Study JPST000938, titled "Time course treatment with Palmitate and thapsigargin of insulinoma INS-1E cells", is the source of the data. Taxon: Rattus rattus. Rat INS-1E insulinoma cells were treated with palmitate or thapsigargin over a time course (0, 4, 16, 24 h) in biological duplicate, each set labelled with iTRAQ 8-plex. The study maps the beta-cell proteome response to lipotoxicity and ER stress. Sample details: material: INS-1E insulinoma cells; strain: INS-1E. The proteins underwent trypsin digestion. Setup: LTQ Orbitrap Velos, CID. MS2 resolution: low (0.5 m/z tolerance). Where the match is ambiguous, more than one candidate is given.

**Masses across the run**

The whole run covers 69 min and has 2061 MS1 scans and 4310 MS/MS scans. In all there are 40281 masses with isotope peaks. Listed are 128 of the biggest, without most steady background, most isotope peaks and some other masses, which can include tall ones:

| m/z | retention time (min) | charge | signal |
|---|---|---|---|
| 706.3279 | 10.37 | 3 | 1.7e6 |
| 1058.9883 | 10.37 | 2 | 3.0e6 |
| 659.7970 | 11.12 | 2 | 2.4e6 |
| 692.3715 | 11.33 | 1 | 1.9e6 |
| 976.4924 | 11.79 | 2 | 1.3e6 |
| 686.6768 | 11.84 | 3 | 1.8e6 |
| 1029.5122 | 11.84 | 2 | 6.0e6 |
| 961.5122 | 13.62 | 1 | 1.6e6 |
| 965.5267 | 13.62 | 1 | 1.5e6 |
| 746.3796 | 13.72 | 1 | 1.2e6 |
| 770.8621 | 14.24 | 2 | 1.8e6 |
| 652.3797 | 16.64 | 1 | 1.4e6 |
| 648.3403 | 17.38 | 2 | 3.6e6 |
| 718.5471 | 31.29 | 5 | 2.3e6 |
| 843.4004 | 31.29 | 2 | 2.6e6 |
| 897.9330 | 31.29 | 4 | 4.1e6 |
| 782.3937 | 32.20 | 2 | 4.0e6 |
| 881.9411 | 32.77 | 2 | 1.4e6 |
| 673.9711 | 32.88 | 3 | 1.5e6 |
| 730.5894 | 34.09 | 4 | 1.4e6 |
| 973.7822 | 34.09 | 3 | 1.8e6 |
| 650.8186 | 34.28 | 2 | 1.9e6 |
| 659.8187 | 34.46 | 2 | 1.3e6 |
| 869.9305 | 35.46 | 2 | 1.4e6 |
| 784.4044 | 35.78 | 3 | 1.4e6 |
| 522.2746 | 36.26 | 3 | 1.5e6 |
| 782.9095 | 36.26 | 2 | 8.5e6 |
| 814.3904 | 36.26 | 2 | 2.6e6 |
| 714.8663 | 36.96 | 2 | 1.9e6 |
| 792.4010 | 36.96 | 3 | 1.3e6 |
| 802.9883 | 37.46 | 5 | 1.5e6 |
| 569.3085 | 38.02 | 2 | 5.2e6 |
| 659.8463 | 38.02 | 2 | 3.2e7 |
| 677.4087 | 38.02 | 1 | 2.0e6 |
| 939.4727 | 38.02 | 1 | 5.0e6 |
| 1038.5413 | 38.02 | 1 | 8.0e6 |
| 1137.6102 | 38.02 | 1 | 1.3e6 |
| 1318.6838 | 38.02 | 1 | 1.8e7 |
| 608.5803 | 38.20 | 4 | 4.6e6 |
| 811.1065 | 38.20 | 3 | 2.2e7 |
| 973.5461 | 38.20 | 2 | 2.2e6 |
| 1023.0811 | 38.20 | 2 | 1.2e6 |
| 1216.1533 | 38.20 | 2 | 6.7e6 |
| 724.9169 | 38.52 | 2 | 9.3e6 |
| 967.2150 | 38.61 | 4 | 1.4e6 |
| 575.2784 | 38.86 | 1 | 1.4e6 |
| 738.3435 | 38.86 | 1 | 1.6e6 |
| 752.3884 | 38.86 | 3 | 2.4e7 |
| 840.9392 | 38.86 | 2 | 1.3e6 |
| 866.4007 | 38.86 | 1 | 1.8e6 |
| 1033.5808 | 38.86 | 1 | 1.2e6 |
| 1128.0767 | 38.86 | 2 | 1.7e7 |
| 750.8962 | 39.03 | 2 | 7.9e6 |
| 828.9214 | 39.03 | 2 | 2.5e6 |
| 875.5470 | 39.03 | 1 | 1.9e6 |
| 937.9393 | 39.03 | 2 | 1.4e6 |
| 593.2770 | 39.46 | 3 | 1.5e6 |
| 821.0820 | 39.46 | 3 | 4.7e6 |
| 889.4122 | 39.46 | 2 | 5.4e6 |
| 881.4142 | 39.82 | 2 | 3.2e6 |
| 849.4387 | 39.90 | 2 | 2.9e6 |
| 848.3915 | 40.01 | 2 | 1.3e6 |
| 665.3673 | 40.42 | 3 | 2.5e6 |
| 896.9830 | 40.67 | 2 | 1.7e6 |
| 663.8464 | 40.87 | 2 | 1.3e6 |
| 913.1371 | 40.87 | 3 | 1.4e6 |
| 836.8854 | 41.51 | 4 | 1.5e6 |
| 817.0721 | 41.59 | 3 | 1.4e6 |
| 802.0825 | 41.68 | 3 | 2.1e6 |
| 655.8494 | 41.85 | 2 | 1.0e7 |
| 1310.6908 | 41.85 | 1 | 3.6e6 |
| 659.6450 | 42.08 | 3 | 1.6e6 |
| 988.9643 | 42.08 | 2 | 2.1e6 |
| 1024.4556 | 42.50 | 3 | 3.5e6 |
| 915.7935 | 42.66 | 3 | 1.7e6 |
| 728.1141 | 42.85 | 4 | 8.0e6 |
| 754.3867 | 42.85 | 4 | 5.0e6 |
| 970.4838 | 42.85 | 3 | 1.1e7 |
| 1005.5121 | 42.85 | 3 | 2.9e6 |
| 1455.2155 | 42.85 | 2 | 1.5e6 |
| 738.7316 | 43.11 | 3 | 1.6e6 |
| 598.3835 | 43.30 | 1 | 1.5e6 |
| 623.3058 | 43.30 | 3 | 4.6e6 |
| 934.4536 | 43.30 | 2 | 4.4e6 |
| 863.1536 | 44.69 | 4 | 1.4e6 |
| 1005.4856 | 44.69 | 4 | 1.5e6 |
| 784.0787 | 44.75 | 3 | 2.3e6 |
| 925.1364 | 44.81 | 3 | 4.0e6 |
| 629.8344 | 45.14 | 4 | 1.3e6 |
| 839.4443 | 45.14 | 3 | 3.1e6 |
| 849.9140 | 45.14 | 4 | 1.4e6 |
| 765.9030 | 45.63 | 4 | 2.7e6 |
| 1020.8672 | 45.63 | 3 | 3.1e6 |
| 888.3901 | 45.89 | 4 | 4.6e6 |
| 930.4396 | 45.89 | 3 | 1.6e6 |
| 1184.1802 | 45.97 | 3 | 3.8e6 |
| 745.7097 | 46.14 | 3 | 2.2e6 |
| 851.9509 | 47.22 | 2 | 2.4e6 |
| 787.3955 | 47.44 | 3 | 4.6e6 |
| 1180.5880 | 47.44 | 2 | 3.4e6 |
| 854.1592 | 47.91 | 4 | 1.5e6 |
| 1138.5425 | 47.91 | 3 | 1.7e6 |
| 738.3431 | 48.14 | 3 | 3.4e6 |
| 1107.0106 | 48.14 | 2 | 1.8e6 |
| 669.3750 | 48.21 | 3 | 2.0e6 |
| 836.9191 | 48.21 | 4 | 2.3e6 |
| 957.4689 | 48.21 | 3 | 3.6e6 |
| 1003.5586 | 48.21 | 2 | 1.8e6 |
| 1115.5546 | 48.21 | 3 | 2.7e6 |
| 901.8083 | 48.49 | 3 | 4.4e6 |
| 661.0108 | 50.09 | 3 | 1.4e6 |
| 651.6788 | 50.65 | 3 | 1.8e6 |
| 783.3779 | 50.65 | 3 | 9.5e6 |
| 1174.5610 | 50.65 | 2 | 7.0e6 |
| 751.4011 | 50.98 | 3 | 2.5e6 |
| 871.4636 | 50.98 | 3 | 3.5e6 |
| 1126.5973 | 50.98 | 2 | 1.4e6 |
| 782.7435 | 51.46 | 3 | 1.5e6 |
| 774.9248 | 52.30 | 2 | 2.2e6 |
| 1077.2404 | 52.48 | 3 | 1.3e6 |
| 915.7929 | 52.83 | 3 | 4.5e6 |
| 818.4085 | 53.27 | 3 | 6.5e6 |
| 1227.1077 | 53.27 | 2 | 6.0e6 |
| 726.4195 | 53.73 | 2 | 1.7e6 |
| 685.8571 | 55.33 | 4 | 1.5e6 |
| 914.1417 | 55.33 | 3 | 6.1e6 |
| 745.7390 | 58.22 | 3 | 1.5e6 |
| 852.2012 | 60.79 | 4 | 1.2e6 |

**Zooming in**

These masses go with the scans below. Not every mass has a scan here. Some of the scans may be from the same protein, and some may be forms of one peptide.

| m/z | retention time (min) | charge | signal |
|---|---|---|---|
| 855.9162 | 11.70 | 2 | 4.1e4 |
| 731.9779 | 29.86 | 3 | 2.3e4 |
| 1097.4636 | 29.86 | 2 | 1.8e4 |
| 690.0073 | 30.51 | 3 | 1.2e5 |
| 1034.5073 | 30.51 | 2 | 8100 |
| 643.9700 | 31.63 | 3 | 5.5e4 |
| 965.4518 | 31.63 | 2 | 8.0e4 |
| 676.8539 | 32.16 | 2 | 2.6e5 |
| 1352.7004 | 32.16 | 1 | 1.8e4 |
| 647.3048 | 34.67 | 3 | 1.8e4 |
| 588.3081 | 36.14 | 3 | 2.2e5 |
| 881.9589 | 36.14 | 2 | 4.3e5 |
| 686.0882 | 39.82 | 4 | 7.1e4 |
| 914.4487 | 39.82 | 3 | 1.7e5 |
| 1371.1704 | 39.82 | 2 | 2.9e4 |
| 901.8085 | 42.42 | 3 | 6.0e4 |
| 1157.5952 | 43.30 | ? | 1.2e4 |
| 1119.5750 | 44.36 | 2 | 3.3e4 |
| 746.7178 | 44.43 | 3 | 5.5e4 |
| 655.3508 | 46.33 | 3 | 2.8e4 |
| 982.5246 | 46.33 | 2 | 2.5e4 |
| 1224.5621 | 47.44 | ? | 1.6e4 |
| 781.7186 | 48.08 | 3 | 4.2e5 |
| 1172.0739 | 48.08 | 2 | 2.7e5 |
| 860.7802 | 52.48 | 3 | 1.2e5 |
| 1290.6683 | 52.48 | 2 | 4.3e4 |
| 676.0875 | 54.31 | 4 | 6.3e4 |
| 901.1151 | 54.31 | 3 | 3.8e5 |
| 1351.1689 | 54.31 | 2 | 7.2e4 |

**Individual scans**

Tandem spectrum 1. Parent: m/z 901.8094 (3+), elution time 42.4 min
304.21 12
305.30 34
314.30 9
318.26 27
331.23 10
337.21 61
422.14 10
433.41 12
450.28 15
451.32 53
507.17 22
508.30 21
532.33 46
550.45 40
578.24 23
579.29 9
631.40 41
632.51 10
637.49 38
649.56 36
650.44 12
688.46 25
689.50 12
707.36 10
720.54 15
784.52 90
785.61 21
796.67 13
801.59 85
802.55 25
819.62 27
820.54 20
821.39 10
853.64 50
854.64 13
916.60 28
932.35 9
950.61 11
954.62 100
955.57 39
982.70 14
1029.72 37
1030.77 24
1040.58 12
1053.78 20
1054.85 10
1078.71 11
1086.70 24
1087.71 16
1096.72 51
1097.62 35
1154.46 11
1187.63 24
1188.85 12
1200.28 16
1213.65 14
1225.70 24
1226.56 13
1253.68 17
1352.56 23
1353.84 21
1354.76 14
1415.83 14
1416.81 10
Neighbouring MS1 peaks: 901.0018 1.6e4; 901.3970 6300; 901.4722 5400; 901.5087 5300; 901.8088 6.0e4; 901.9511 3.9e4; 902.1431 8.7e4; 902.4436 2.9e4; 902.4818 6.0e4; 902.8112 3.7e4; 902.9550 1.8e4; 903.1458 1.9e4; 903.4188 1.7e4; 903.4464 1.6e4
What each peak is: 954.62 is y6+, 784.52 is y4+, 801.59 is b6+, 451.32 is y1+, 532.33 is b3+, 631.40 is b4+, 955.57 is y6+ isotope, 637.49 is y3+, 1029.72 is b8+, 916.60 is b7+, 802.55 is b6+ isotope, 688.46 is b5+, 1086.70 is b9+ or y18++, 1030.77 is b8+ isotope, 1187.63 is b10+, 785.61 is y4+ isotope, 1053.78 is y7+, 1213.65 is y8+, 1415.83 is y10+, 433.41 is b2+ or y1-H2O+, 689.50 is b5+ isotope, 1054.85 is y7+ isotope, 1416.81 is y10+ isotope, 632.51 is b4+ isotope
Leading candidate: (+304.21)-GAVVGIDLGTTN(+0.98)SC(+57.02)VAVM(+15.99)EGK(+304.21)
Probability correct: 70%
Other candidates: (+304.21)-GAVVGIDLGTTNSC(+57.02)VAVM(+15.99)EGK(+304.21) isolated at M+1 (confidence 20%)
A deamidated peptide is hard to tell from a heavier isotope of the unmodified one.

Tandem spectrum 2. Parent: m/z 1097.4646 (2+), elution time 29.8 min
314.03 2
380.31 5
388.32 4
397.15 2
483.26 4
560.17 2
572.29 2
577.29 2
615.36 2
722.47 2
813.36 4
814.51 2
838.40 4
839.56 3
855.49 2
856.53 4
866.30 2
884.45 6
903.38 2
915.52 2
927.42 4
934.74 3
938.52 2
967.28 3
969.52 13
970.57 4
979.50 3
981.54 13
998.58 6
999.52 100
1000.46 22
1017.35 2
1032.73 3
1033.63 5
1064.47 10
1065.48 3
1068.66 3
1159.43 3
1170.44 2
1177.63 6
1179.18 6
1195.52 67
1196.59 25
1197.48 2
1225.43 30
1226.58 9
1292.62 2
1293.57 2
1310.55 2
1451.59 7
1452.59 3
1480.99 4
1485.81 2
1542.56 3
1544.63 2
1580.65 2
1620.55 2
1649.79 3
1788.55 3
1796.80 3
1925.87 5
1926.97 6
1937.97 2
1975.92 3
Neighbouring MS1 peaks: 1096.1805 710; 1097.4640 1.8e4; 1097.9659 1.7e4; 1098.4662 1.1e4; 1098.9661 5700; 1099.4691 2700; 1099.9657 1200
What each peak is: 999.52 is b6+, 1195.52 is y10+, 1225.43 is b8+, 1196.59 is y10+ isotope, 1000.46 is b6+ isotope, 981.54 is b6-H2O+, 969.52 is y8+, 1226.58 is b8+ isotope, 1451.59 is b10+, 1926.97 is b14+ isotope, 884.45 is b5+, 1177.63 is y10-H2O+, 1925.87 is b14+, 380.31 is y3-H2O+, 970.57 is y8+ isotope, 856.53 is a5+, 813.36 is b4+, 1788.55 is y15+, 1452.59 is b10+ isotope, 1796.80 is b13+, 1649.79 is b12-H2O+, 1068.66 is a7+, 1310.55 is y11+, 814.51 is b4+ isotope, 1580.65 is b11+, 1292.62 is y11-H2O+
Leading candidate: (+304.21)-TSC(+57.02)C(+57.02)ADPEPEESEEHL
Probability correct: 99%

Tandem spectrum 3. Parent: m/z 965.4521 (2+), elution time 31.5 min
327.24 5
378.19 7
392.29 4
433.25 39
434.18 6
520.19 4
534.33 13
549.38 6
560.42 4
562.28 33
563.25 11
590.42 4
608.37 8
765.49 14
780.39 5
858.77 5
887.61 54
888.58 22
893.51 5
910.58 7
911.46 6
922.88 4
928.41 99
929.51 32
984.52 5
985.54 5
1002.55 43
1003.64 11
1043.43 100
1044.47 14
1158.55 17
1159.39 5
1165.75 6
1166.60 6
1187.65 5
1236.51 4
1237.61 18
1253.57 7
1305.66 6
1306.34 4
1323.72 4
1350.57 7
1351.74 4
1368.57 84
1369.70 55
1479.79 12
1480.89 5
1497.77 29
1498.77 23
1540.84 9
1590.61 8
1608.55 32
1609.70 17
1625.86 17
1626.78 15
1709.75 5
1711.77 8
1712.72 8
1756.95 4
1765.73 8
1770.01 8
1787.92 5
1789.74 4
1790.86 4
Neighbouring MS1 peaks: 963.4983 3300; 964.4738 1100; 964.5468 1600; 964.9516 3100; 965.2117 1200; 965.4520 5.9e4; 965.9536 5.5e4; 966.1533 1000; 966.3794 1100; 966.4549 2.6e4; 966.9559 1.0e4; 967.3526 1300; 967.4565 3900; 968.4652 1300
What each peak is: 1043.43 is y9+, 928.41 is y8+, 1368.57 is y12+, 1369.70 is y12+ isotope, 887.61 is b5+, 1002.55 is b6+, 433.25 is b1+, 562.28 is b2+, 929.51 is y8+ isotope, 1497.77 is y13+, 1498.77 is y13+ isotope, 888.58 is b5+ isotope, 1158.55 is y10+, 765.49 is y7+, 1044.47 is y9+ isotope, 534.33 is a2+, 1479.79 is y13-H2O+, 563.25 is b2+ isotope, 1003.64 is b6+ isotope, 1350.57 is y12-H2O+, 910.58 is y8-H2O+, 1253.57 is y11-H2O+, 1165.75 is b7+, 434.18 is b1+ isotope, 1305.66 is b9-H2O+, 1166.60 is b7+ isotope, 984.52 is b6-H2O+, 1159.39 is y10+ isotope, 1480.89 is y13-H2O+ isotope, 1323.72 is b9+, 520.19 is y4+, 1236.51 is b8+
Leading candidate: (+304.21)-QEPLDDYASSEESR
Probability correct: 99%

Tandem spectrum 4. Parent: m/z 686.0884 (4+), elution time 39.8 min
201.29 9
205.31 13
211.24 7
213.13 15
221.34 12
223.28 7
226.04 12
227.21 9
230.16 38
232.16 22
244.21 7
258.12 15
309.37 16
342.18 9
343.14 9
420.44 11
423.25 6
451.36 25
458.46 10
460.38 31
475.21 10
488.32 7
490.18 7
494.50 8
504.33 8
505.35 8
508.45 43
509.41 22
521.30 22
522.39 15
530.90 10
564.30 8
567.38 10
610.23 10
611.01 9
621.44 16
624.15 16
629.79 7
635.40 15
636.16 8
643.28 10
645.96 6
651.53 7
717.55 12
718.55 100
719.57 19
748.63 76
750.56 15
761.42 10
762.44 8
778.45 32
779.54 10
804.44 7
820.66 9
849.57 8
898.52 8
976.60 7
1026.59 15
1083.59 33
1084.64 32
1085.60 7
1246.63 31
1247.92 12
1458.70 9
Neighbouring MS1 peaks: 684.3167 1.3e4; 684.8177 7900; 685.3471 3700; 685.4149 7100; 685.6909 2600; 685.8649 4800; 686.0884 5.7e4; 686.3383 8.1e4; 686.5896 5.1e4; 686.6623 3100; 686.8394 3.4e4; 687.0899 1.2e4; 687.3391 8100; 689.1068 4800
What each peak is: 718.55 is y4+, 748.63 is y11++, 508.45 is y2+, 1083.59 is b7+, 778.45 is b11++, 1246.63 is b8+, 451.36 is y1+, 719.57 is y4+ isotope, 621.44 is y3+, 1026.59 is b6+, 420.44 is b1+, 567.38 is b2+, 1458.70 is b10+, 898.52 is b5+, 849.57 is y13-H2O++, 488.32 is y6++
Leading candidate: (+304.21)-DFSEDQGYPDPPNPC(+57.02)PLGK(+304.21)
Probability correct: 99%

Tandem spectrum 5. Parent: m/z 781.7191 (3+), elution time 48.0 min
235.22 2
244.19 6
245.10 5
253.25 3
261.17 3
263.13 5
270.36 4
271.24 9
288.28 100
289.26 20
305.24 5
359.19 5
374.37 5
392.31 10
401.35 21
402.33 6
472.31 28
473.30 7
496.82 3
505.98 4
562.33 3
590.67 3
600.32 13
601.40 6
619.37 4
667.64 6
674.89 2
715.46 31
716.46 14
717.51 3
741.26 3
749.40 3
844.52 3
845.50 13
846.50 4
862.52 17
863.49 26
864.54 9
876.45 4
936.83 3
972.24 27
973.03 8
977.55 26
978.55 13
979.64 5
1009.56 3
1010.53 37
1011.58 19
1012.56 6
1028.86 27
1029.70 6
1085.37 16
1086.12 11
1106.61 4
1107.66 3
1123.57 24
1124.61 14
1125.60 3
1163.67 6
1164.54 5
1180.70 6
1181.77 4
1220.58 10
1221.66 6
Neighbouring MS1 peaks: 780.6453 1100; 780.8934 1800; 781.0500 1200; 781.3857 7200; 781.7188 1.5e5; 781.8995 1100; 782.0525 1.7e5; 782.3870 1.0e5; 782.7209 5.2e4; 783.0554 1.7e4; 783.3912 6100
What each peak is: 288.28 is y2+, 1010.53 is b7+, 715.46 is y6+, 472.31 is y4+, 972.24 is b16++, 1028.86 is b17++, 863.49 is b6+, 977.55 is y8+, 1123.57 is b8+, 401.35 is y3+, 1011.58 is b7+ isotope, 862.52 is y7+, 1085.37 is b18++, 716.46 is y6+ isotope, 1124.61 is b8+ isotope, 978.55 is y8+ isotope, 600.32 is y5+, 845.50 is y7-NH3+ or b6-H2O+, 392.31 is b1+, 1220.58 is y11+, 271.24 is y2-NH3+, 864.54 is b6+ isotope, 473.30 is y4+ isotope, 1180.70 is b9+, 402.33 is y3+ isotope, 601.40 is y5+ isotope, 1163.67 is y10+, 1221.66 is y11+ isotope, 667.64 is y12++, 1164.54 is y10+ isotope, 1181.77 is b9+ isotope, 844.52 is y7-H2O+, 674.89 is b11-H2O++
Leading candidate: (+304.21)-STN(-17.03)GDTFLGGEDFDQALLR
Probability correct: 65%

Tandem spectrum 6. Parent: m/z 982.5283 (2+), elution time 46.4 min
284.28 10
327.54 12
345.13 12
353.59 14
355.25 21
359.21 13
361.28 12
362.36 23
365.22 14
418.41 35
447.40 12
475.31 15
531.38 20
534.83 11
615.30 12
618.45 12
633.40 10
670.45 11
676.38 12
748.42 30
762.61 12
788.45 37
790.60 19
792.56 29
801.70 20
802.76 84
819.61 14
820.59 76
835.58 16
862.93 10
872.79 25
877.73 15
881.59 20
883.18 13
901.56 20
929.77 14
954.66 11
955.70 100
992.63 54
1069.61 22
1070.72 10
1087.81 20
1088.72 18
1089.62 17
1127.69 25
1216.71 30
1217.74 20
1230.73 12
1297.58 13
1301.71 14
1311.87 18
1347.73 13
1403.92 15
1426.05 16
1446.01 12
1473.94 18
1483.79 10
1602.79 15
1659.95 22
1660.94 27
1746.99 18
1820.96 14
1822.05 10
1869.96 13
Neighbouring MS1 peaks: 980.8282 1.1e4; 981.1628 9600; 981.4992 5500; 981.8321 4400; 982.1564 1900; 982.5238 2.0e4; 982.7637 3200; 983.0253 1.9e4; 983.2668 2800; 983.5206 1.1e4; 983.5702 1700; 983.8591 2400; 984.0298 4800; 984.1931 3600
What each peak is: 955.70 is y9-NH3+, 992.63 is b7+, 788.45 is y7+, 1216.71 is y11+, 748.42 is b5+, 362.36 is b1+, 1069.61 is y10-H2O+, 1217.74 is y11+ isotope, 901.56 is y8+, 1087.81 is y10+, 475.31 is b2+, 877.73 is b6+, 1602.79 is y15+, 1446.01 is b12+, 615.30 is b4-H2O+, 447.40 is a2+, 618.45 is y5+, 633.40 is b4+, 1070.72 is y10-H2O+ isotope
Leading candidate: (+304.21)-GLGTDEDAIIGVLAC(+57.02)R
Probability correct: 99%

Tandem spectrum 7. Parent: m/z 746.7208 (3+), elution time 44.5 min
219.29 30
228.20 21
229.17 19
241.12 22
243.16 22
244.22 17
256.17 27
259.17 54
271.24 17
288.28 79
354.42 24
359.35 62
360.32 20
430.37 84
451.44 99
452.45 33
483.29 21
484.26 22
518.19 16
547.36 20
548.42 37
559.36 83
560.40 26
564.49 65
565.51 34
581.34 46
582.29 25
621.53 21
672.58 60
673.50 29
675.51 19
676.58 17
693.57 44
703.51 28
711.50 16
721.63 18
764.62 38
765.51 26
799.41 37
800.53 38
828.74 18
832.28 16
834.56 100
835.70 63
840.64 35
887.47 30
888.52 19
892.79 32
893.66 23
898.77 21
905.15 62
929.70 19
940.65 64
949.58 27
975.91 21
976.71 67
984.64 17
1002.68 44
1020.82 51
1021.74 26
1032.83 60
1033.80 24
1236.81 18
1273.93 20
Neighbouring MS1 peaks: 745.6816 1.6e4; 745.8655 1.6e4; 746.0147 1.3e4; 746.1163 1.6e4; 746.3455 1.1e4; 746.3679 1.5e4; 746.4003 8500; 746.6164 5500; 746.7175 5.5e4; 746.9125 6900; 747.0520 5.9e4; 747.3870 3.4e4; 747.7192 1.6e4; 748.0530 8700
What each peak is: 834.56 is b5+, 430.37 is y4+, 559.36 is y5+, 288.28 is y2+, 940.65 is b15++, 835.70 is b5+ isotope, 359.35 is y3+, 905.15 is b14++, 1032.83 is b17++, 672.58 is y6+, 1002.68 is y9+, 800.53 is y7+, 840.64 is b13++, 887.47 is y8+, 673.50 is y6+ isotope, 703.51 is b4-H2O+, 949.58 is b6+, 560.40 is y5+ isotope, 360.32 is y3+ isotope, 888.52 is y8+ isotope, 721.63 is b4+, 1236.81 is b9+, 984.64 is y9-H2O+, 271.24 is y2-NH3+
Leading candidate: (+304.21)-SESLIDASEDSQLEAAIR
Probability correct: 99%

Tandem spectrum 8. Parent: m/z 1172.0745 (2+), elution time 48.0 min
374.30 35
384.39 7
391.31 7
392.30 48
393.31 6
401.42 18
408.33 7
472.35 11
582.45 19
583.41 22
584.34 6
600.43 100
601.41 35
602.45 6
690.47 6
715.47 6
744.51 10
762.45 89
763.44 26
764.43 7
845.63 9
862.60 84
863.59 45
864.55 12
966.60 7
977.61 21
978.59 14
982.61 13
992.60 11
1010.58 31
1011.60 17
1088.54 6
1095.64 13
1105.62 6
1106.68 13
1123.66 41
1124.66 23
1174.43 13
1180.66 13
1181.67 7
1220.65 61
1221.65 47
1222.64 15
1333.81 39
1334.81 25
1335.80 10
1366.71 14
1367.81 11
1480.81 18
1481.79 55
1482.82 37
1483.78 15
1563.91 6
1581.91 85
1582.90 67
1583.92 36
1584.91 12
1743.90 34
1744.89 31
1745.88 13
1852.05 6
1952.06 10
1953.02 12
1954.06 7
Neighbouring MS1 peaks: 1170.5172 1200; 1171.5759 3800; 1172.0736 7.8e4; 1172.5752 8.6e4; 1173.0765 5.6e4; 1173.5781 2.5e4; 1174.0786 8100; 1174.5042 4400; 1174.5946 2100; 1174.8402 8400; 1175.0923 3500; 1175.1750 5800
What each peak is: 600.43 is y5+, 762.45 is b5+, 1581.91 is y14+, 862.60 is y7+, 1582.90 is y14+ isotope, 1220.65 is y11+, 1481.79 is b12+, 392.30 is b1+, 1221.65 is y11+ isotope, 1123.66 is b8+, 1333.81 is y12+, 1482.82 is b12+ isotope, 601.41 is y5+ isotope, 1743.90 is b14+, 1744.89 is b14+ isotope, 1010.58 is b7+, 763.44 is b5+ isotope, 1334.81 is y12+ isotope, 1124.66 is b8+ isotope, 583.41 is y5-NH3+, 977.61 is y8+, 582.45 is y5-H2O+ or y10++, 401.42 is y3+, 1480.81 is y13+, 1011.60 is b7+ isotope, 1366.71 is b11+, 978.59 is y8+ isotope, 1180.66 is b9+, 982.61 is a7+, 1106.68 is y9+ or b8-NH3+, 1095.64 is a8+, 1953.02 is y18+ isotope, 1367.81 is b11+ isotope, 992.60 is b7-H2O+, 472.35 is y4+, 744.51 is b5-H2O+, 1952.06 is y18+, 845.63 is y7-NH3+ or b6-H2O+, 1181.67 is b9+ isotope, 384.39 is y3-NH3+, 715.47 is y6+, 1088.54 is y9-H2O+, 393.31 is b1+ isotope, 1563.91 is y14-H2O+, 1105.62 is b8-H2O+, 584.34 is y5-NH3+ isotope
Leading candidate: (+304.21)-STN(-17.03)GDTFLGGEDFDQALLR
Probability correct: 70%

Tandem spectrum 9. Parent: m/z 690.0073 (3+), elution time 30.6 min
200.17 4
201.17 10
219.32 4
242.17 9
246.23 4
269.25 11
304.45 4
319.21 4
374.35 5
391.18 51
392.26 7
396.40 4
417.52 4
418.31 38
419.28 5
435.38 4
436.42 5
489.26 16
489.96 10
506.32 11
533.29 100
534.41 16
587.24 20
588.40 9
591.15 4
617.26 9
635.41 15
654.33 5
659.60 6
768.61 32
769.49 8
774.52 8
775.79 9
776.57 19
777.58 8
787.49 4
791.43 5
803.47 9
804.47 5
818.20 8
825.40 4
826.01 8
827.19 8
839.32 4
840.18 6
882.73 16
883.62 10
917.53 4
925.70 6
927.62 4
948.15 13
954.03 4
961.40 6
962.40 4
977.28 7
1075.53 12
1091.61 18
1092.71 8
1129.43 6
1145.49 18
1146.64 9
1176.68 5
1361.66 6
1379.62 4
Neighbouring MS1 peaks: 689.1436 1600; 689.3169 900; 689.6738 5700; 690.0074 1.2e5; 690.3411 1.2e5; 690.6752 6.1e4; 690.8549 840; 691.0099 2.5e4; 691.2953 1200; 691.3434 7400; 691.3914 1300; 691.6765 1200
What each peak is: 533.29 is b2+, 391.18 is y3+, 418.31 is b1+, 768.61 is y14++, 776.57 is b5+, 1091.61 is b8+, 489.26 is y8++ or y4-NH3+, 534.41 is b2+ isotope, 882.73 is b14++, 635.41 is y5+, 1075.53 is y9-NH3+, 506.32 is y4+, 617.26 is y5-H2O+, 777.58 is b5+ isotope, 826.01 is y15++, 1092.71 is b8+ isotope, 392.26 is y3+ isotope, 977.28 is y8+, 419.28 is b1+ isotope, 791.43 is y6+, 396.40 is y6++
Leading candidate: (+304.21)-LN(+0.98)GSVVTDGEREDSER
Probability correct: 95%

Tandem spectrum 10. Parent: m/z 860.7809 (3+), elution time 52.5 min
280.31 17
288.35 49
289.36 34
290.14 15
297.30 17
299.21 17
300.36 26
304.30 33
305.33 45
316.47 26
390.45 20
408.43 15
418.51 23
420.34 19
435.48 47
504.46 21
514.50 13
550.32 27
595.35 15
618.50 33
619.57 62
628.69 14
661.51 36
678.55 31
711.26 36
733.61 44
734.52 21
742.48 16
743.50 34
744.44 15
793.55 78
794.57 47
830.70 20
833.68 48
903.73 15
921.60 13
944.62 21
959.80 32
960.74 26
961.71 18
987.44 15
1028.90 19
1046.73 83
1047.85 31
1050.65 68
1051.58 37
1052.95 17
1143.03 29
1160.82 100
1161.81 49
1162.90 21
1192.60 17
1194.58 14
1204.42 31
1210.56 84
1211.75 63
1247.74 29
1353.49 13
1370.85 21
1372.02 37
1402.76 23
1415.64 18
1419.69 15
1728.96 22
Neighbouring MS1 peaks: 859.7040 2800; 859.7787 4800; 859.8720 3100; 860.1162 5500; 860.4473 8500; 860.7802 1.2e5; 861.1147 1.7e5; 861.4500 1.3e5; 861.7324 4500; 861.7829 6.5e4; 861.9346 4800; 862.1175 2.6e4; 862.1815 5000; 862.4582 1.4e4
What each peak is: 1160.82 is b8+, 1210.56 is y9+, 1046.73 is b7+, 793.55 is y6+, 1050.65 is y8+, 1211.75 is y9+ isotope, 1161.81 is b8+ isotope, 288.35 is y2+, 435.48 is y3+, 794.57 is y6+ isotope, 733.61 is b4+, 1051.58 is y8+ isotope, 661.51 is y5-NH3+, 711.26 is y11++, 618.50 is b3+, 959.80 is b6+, 678.55 is y5+, 1047.85 is b7+ isotope, 550.32 is y4+, 418.51 is b1+, 1402.76 is y11-H2O+, 734.52 is b4+ isotope, 1370.85 is b10+, 830.70 is b12++, 390.45 is a1+, 921.60 is y7+
Leading candidate: (+304.21)-ISLDLLSNPLC(+57.02)EQDQDFLR
Probability correct: 99%

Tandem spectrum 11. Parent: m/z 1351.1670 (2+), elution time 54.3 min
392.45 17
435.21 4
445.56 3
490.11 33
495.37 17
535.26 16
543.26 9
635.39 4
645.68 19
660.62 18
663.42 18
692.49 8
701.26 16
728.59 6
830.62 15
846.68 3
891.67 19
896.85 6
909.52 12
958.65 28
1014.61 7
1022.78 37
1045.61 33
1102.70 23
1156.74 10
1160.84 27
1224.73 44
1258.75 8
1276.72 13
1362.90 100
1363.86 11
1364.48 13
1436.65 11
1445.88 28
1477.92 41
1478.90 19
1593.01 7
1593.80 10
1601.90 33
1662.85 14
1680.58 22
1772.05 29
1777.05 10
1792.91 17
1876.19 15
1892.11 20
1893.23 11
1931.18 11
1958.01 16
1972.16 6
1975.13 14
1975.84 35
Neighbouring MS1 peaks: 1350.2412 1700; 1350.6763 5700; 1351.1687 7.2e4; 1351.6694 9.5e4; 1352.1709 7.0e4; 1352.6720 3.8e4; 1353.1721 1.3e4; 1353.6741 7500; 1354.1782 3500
What each peak is: 1362.90 is y13+, 1224.73 is b9+, 1477.92 is y14+, 1022.78 is b7+, 490.11 is y4+, 1892.11 is y18+, 645.68 is b4-H2O+, 1478.90 is y14+ isotope, 891.67 is b6-H2O+, 663.42 is b4+, 660.62 is y6+, 1792.91 is y17+, 392.45 is b1+, 830.62 is y8+, 1662.85 is y16-NH3+, 909.52 is b6+, 1363.86 is y13+ isotope, 1893.23 is y18+ isotope, 1593.01 is y15+, 635.39 is a4+, 435.21 is a2+, 445.56 is b2-H2O+
Leading candidate: (+304.21)-SAAEM(+15.99)VLSDDNFASIVAAVEEGR
Probability correct: 99%

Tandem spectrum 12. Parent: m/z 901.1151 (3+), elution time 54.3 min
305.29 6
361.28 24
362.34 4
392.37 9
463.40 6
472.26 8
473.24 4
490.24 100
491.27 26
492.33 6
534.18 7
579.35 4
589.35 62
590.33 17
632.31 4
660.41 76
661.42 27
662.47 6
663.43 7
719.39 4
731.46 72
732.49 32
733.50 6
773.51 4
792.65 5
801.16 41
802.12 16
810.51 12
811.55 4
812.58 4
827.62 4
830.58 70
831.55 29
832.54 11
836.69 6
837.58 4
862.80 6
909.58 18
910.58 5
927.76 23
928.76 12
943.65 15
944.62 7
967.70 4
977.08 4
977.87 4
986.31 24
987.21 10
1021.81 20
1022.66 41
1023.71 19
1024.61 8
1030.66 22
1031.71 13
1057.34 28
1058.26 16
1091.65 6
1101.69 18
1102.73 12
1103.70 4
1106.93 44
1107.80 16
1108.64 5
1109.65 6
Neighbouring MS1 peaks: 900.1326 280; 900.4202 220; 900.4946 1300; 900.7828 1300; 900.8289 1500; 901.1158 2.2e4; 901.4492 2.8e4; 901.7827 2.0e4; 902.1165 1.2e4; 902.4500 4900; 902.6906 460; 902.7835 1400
Same neutral mass as scan 11, at another charge and at about the same time. Shared peaks include that scan's b1+, b4+, b6+, b7+, y4+, y6+ and y8+.
What each peak is: 490.24 is y4+, 660.41 is y6+, 731.46 is y7+, 830.58 is y8+, 589.35 is y5+, 1106.93 is b19++, 1022.66 is b7+, 801.16 is b12++, 732.49 is y7+ isotope, 831.55 is y8+ isotope, 1057.34 is b18++, 661.42 is y6+ isotope, 491.27 is y4+ isotope, 986.31 is b16++, 361.28 is y3+, 927.76 is b15-H2O++, 1030.66 is y10+, 1021.81 is b17++, 1023.71 is b7+ isotope, 909.58 is b6+, 1101.69 is y11+, 590.33 is y5+ isotope, 943.65 is y9+, 1031.71 is y10+ isotope, 1102.73 is y11+ isotope, 810.51 is b5+, 392.37 is b1+, 472.26 is y4-H2O+ or y9++, 944.62 is y9+ isotope, 663.43 is b4+, 836.69 is b13++, 463.40 is b2+, 1091.65 is b8-H2O+, 1109.65 is b8+, 910.58 is b6+ isotope, 812.58 is y8-H2O+, 811.55 is b5+ isotope, 362.34 is y3+ isotope, 977.08 is b16-H2O++, 827.62 is b13-H2O++
Leading candidate: (+304.21)-SAAEM(+15.99)VLSDDNFASIVAAVEEGR
Probability correct: 99%

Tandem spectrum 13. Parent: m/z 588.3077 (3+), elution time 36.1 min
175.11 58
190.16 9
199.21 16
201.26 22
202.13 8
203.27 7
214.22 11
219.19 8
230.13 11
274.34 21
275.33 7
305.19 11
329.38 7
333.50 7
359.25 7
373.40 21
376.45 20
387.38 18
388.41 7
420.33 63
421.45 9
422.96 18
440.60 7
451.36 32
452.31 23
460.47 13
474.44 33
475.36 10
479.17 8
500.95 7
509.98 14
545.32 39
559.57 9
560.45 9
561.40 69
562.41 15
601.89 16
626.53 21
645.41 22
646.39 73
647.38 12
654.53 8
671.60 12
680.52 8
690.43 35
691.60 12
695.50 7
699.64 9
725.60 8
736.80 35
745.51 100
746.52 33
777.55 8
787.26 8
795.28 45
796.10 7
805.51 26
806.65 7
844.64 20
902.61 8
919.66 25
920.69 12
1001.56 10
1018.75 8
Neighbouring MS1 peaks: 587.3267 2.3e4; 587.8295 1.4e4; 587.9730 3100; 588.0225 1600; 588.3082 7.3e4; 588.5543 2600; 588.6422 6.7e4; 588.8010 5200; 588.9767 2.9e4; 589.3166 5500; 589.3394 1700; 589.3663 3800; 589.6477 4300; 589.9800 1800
What each peak is: 745.51 is b4+ or b11++, 646.39 is b3+, 561.40 is y5+, 420.33 is b1+, 175.11 is y1+, 795.28 is b12++, 690.43 is y6+, 474.44 is y4+, 451.36 is y8-H2O++, 805.51 is y7+, 919.66 is y8+, 645.41 is b9++, 274.34 is y2+, 844.64 is b5+, 387.38 is y3+, 422.96 is b5++, 601.89 is b8++, 562.41 is y5+ isotope, 509.98 is y9++, 460.47 is y8++, 920.69 is y8+ isotope, 647.38 is b3+ isotope, 691.60 is y6+ isotope, 475.36 is y4+ isotope, 1001.56 is y9-NH3+, 559.57 is y10++, 421.45 is b1+ isotope, 1018.75 is y9+, 902.61 is y8-NH3+, 806.65 is y7+ isotope, 500.95 is y9-H2O++
Leading candidate: (+304.21)-DPEVVNDESSLVR
Probability correct: 99%

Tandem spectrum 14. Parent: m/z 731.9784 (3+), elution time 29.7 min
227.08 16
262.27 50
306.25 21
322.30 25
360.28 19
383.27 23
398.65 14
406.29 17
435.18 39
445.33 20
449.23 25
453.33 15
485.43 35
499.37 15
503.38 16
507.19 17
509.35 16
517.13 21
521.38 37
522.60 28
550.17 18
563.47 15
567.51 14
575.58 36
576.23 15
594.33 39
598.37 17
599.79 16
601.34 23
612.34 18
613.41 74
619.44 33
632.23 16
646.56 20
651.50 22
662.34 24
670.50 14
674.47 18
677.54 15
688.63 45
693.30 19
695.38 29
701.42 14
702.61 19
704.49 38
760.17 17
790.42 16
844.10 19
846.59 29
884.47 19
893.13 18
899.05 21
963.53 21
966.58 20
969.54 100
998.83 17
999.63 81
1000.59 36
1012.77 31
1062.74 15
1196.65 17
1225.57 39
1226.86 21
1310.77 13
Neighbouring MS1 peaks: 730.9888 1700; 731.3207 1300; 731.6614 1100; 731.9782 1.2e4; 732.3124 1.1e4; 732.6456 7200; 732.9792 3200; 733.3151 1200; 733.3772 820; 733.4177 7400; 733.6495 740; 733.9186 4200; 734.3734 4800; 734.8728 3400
The same neutral mass as scan 2, at another charge and at about the same time. Recurring here: that scan's b5+, b6+, b8+, y8+ and y11+.
What each peak is: 969.54 is y8+, 999.63 is b6+, 613.41 is b8++, 1225.57 is b8+, 1000.59 is b6+ isotope, 485.43 is y8++, 963.53 is b14++, 899.05 is b13++, 884.47 is b5+, 550.17 is y9++, 598.37 is y10++, 406.29 is b1+, 509.35 is y4-H2O+, 1310.77 is y11+
Leading candidate: (+304.21)-TSC(+57.02)C(+57.02)ADPEPEESEEHL
Probability correct: 90%

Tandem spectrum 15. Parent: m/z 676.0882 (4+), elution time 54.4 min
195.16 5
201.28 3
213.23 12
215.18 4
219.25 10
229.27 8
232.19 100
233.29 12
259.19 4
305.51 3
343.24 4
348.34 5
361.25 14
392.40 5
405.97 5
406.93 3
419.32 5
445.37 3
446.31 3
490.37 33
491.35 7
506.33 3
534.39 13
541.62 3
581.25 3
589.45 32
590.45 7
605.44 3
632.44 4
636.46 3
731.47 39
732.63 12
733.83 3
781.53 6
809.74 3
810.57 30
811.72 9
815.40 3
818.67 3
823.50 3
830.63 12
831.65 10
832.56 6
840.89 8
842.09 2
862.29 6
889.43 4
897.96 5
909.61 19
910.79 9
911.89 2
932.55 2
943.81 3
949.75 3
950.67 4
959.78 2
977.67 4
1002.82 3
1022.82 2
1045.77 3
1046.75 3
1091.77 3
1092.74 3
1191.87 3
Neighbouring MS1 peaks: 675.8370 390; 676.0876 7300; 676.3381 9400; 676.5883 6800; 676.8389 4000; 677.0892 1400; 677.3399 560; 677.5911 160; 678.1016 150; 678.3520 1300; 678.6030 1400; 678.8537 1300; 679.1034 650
The same neutral mass as scan 12, at another charge and at about the same time. Shared peaks include scan 12's b5+, b6+, b7+, y3+, y4+, y5+, y7+ and y8+.
What each peak is: 232.19 is y2+, 731.47 is y7+, 490.37 is y4+, 589.45 is y5+, 810.57 is b5+, 909.61 is b6+, 361.25 is y3+, 534.39 is b3+, 732.63 is y7+ isotope, 830.63 is y8+, 910.79 is b6+ isotope, 811.72 is b5+ isotope, 590.45 is y5+ isotope, 491.35 is y4+ isotope, 392.40 is b1+, 445.37 is b2-H2O+, 1091.77 is b8-H2O+, 1022.82 is b7+
Leading candidate: (+304.21)-SAAEM(+15.99)VLSDDNFASIVAAVEEGR
Probability correct: 99%

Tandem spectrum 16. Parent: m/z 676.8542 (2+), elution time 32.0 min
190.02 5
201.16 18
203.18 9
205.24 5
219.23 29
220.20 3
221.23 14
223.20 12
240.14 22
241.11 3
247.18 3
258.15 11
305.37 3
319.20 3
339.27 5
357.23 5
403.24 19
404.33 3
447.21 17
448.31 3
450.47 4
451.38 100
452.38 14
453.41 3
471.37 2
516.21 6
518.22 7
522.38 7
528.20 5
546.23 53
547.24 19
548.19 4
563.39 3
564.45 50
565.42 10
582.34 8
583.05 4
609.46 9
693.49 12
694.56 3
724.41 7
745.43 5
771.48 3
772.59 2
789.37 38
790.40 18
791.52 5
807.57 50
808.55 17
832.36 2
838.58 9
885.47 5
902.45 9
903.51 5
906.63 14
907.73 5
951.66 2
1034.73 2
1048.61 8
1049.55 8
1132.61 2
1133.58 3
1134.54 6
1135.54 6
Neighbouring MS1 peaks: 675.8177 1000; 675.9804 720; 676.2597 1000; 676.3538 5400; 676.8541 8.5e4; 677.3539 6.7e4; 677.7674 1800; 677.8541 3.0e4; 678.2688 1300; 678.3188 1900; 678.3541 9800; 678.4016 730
What each peak is: 451.38 is y1+, 546.23 is b4+, 564.45 is y2+, 807.57 is y4+, 789.37 is b6+, 547.24 is b4+ isotope, 790.40 is b6+ isotope, 808.55 is y4+ isotope, 447.21 is b3+, 906.63 is y5+, 452.38 is y1+ isotope, 693.49 is y3+, 565.42 is y2+ isotope, 902.45 is b7+, 582.34 is y7++, 907.73 is y5+ isotope, 190.02 is b1+, 903.51 is b7+ isotope, 528.20 is b4-H2O+, 885.47 is b7-NH3+, 448.31 is b3+ isotope, 319.20 is b2+, 771.48 is b6-H2O+, 694.56 is y3+ isotope, 1034.73 is y6+
Leading candidate: (+42.01)-M(+15.99)EQVNELK(+304.21)
Probability correct: 99%

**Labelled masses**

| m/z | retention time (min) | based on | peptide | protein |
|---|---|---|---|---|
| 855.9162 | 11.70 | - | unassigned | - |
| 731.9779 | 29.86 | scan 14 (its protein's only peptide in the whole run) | (+304.21)-TSC(+57.02)C(+57.02)ADPEPEESEEHL | Gmip (rests on one peptide) |
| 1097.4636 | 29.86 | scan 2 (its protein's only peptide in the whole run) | (+304.21)-TSC(+57.02)C(+57.02)ADPEPEESEEHL | Gmip (rests on one peptide) |
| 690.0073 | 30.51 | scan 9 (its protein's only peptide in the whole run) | (+304.21)-LN(+0.98)GSVVTDGEREDSER | Tbcel (rests on one peptide) |
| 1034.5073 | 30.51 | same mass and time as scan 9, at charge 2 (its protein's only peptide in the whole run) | (+304.21)-LN(+0.98)GSVVTDGEREDSER | Tbcel (rests on one peptide) |
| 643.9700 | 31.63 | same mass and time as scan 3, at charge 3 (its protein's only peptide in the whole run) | (+304.21)-QEPLDDYASSEESR | Asb6 (rests on one peptide) |
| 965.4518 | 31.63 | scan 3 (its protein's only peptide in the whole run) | (+304.21)-QEPLDDYASSEESR | Asb6 (rests on one peptide) |
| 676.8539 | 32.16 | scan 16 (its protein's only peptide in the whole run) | (+42.01)-M(+15.99)EQVNELK(+304.21) | Stip1 (rests on one peptide) |
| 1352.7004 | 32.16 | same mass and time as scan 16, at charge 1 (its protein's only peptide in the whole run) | (+42.01)-M(+15.99)EQVNELK(+304.21) | Stip1 (rests on one peptide) |
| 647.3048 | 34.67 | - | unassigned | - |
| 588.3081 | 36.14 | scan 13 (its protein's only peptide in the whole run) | (+304.21)-DPEVVNDESSLVR | Bace2 (rests on one peptide) |
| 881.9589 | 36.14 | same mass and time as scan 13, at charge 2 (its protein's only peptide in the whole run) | (+304.21)-DPEVVNDESSLVR | Bace2 (rests on one peptide) |
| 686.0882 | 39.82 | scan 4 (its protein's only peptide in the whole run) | (+304.21)-DFSEDQGYPDPPNPC(+57.02)PLGK(+304.21) | Scg5 (rests on one peptide) |
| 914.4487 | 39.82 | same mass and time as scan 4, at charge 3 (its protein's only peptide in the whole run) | (+304.21)-DFSEDQGYPDPPNPC(+57.02)PLGK(+304.21) | Scg5 (rests on one peptide) |
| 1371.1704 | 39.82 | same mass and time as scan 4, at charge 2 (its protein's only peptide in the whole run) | (+304.21)-DFSEDQGYPDPPNPC(+57.02)PLGK(+304.21) | Scg5 (rests on one peptide) |
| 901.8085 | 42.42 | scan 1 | (+304.21)-GAVVGIDLGTTN(+0.98)SC(+57.02)VAVM(+15.99)EGK(+304.21) (uncertain) | Hspa9 |
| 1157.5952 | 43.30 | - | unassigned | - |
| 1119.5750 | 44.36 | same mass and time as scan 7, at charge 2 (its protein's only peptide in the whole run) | (+304.21)-SESLIDASEDSQLEAAIR | Ubxn7 (rests on one peptide) |
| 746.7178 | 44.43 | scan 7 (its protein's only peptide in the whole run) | (+304.21)-SESLIDASEDSQLEAAIR | Ubxn7 (rests on one peptide) |
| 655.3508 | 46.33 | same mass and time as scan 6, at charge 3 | (+304.21)-GLGTDEDAIIGVLAC(+57.02)R | Anxa4 |
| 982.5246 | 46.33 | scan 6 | (+304.21)-GLGTDEDAIIGVLAC(+57.02)R | Anxa4 |
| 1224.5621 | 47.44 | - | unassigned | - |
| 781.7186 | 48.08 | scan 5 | (+304.21)-STN(-17.03)GDTFLGGEDFDQALLR (uncertain) | Hspa9, if the peptide is right |
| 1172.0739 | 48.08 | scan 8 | (+304.21)-STN(-17.03)GDTFLGGEDFDQALLR (uncertain) | Hspa9, if the peptide is right |
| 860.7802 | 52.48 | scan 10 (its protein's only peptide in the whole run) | (+304.21)-ISLDLLSNPLC(+57.02)EQDQDFLR | Bin3 (rests on one peptide) |
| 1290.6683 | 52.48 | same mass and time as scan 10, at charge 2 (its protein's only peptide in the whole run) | (+304.21)-ISLDLLSNPLC(+57.02)EQDQDFLR | Bin3 (rests on one peptide) |
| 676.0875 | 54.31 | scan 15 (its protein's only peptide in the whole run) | (+304.21)-SAAEM(+15.99)VLSDDNFASIVAAVEEGR | Atp2a3 (rests on one peptide) |
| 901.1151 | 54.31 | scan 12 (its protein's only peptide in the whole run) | (+304.21)-SAAEM(+15.99)VLSDDNFASIVAAVEEGR | Atp2a3 (rests on one peptide) |
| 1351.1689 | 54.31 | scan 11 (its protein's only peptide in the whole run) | (+304.21)-SAAEM(+15.99)VLSDDNFASIVAAVEEGR | Atp2a3 (rests on one peptide) |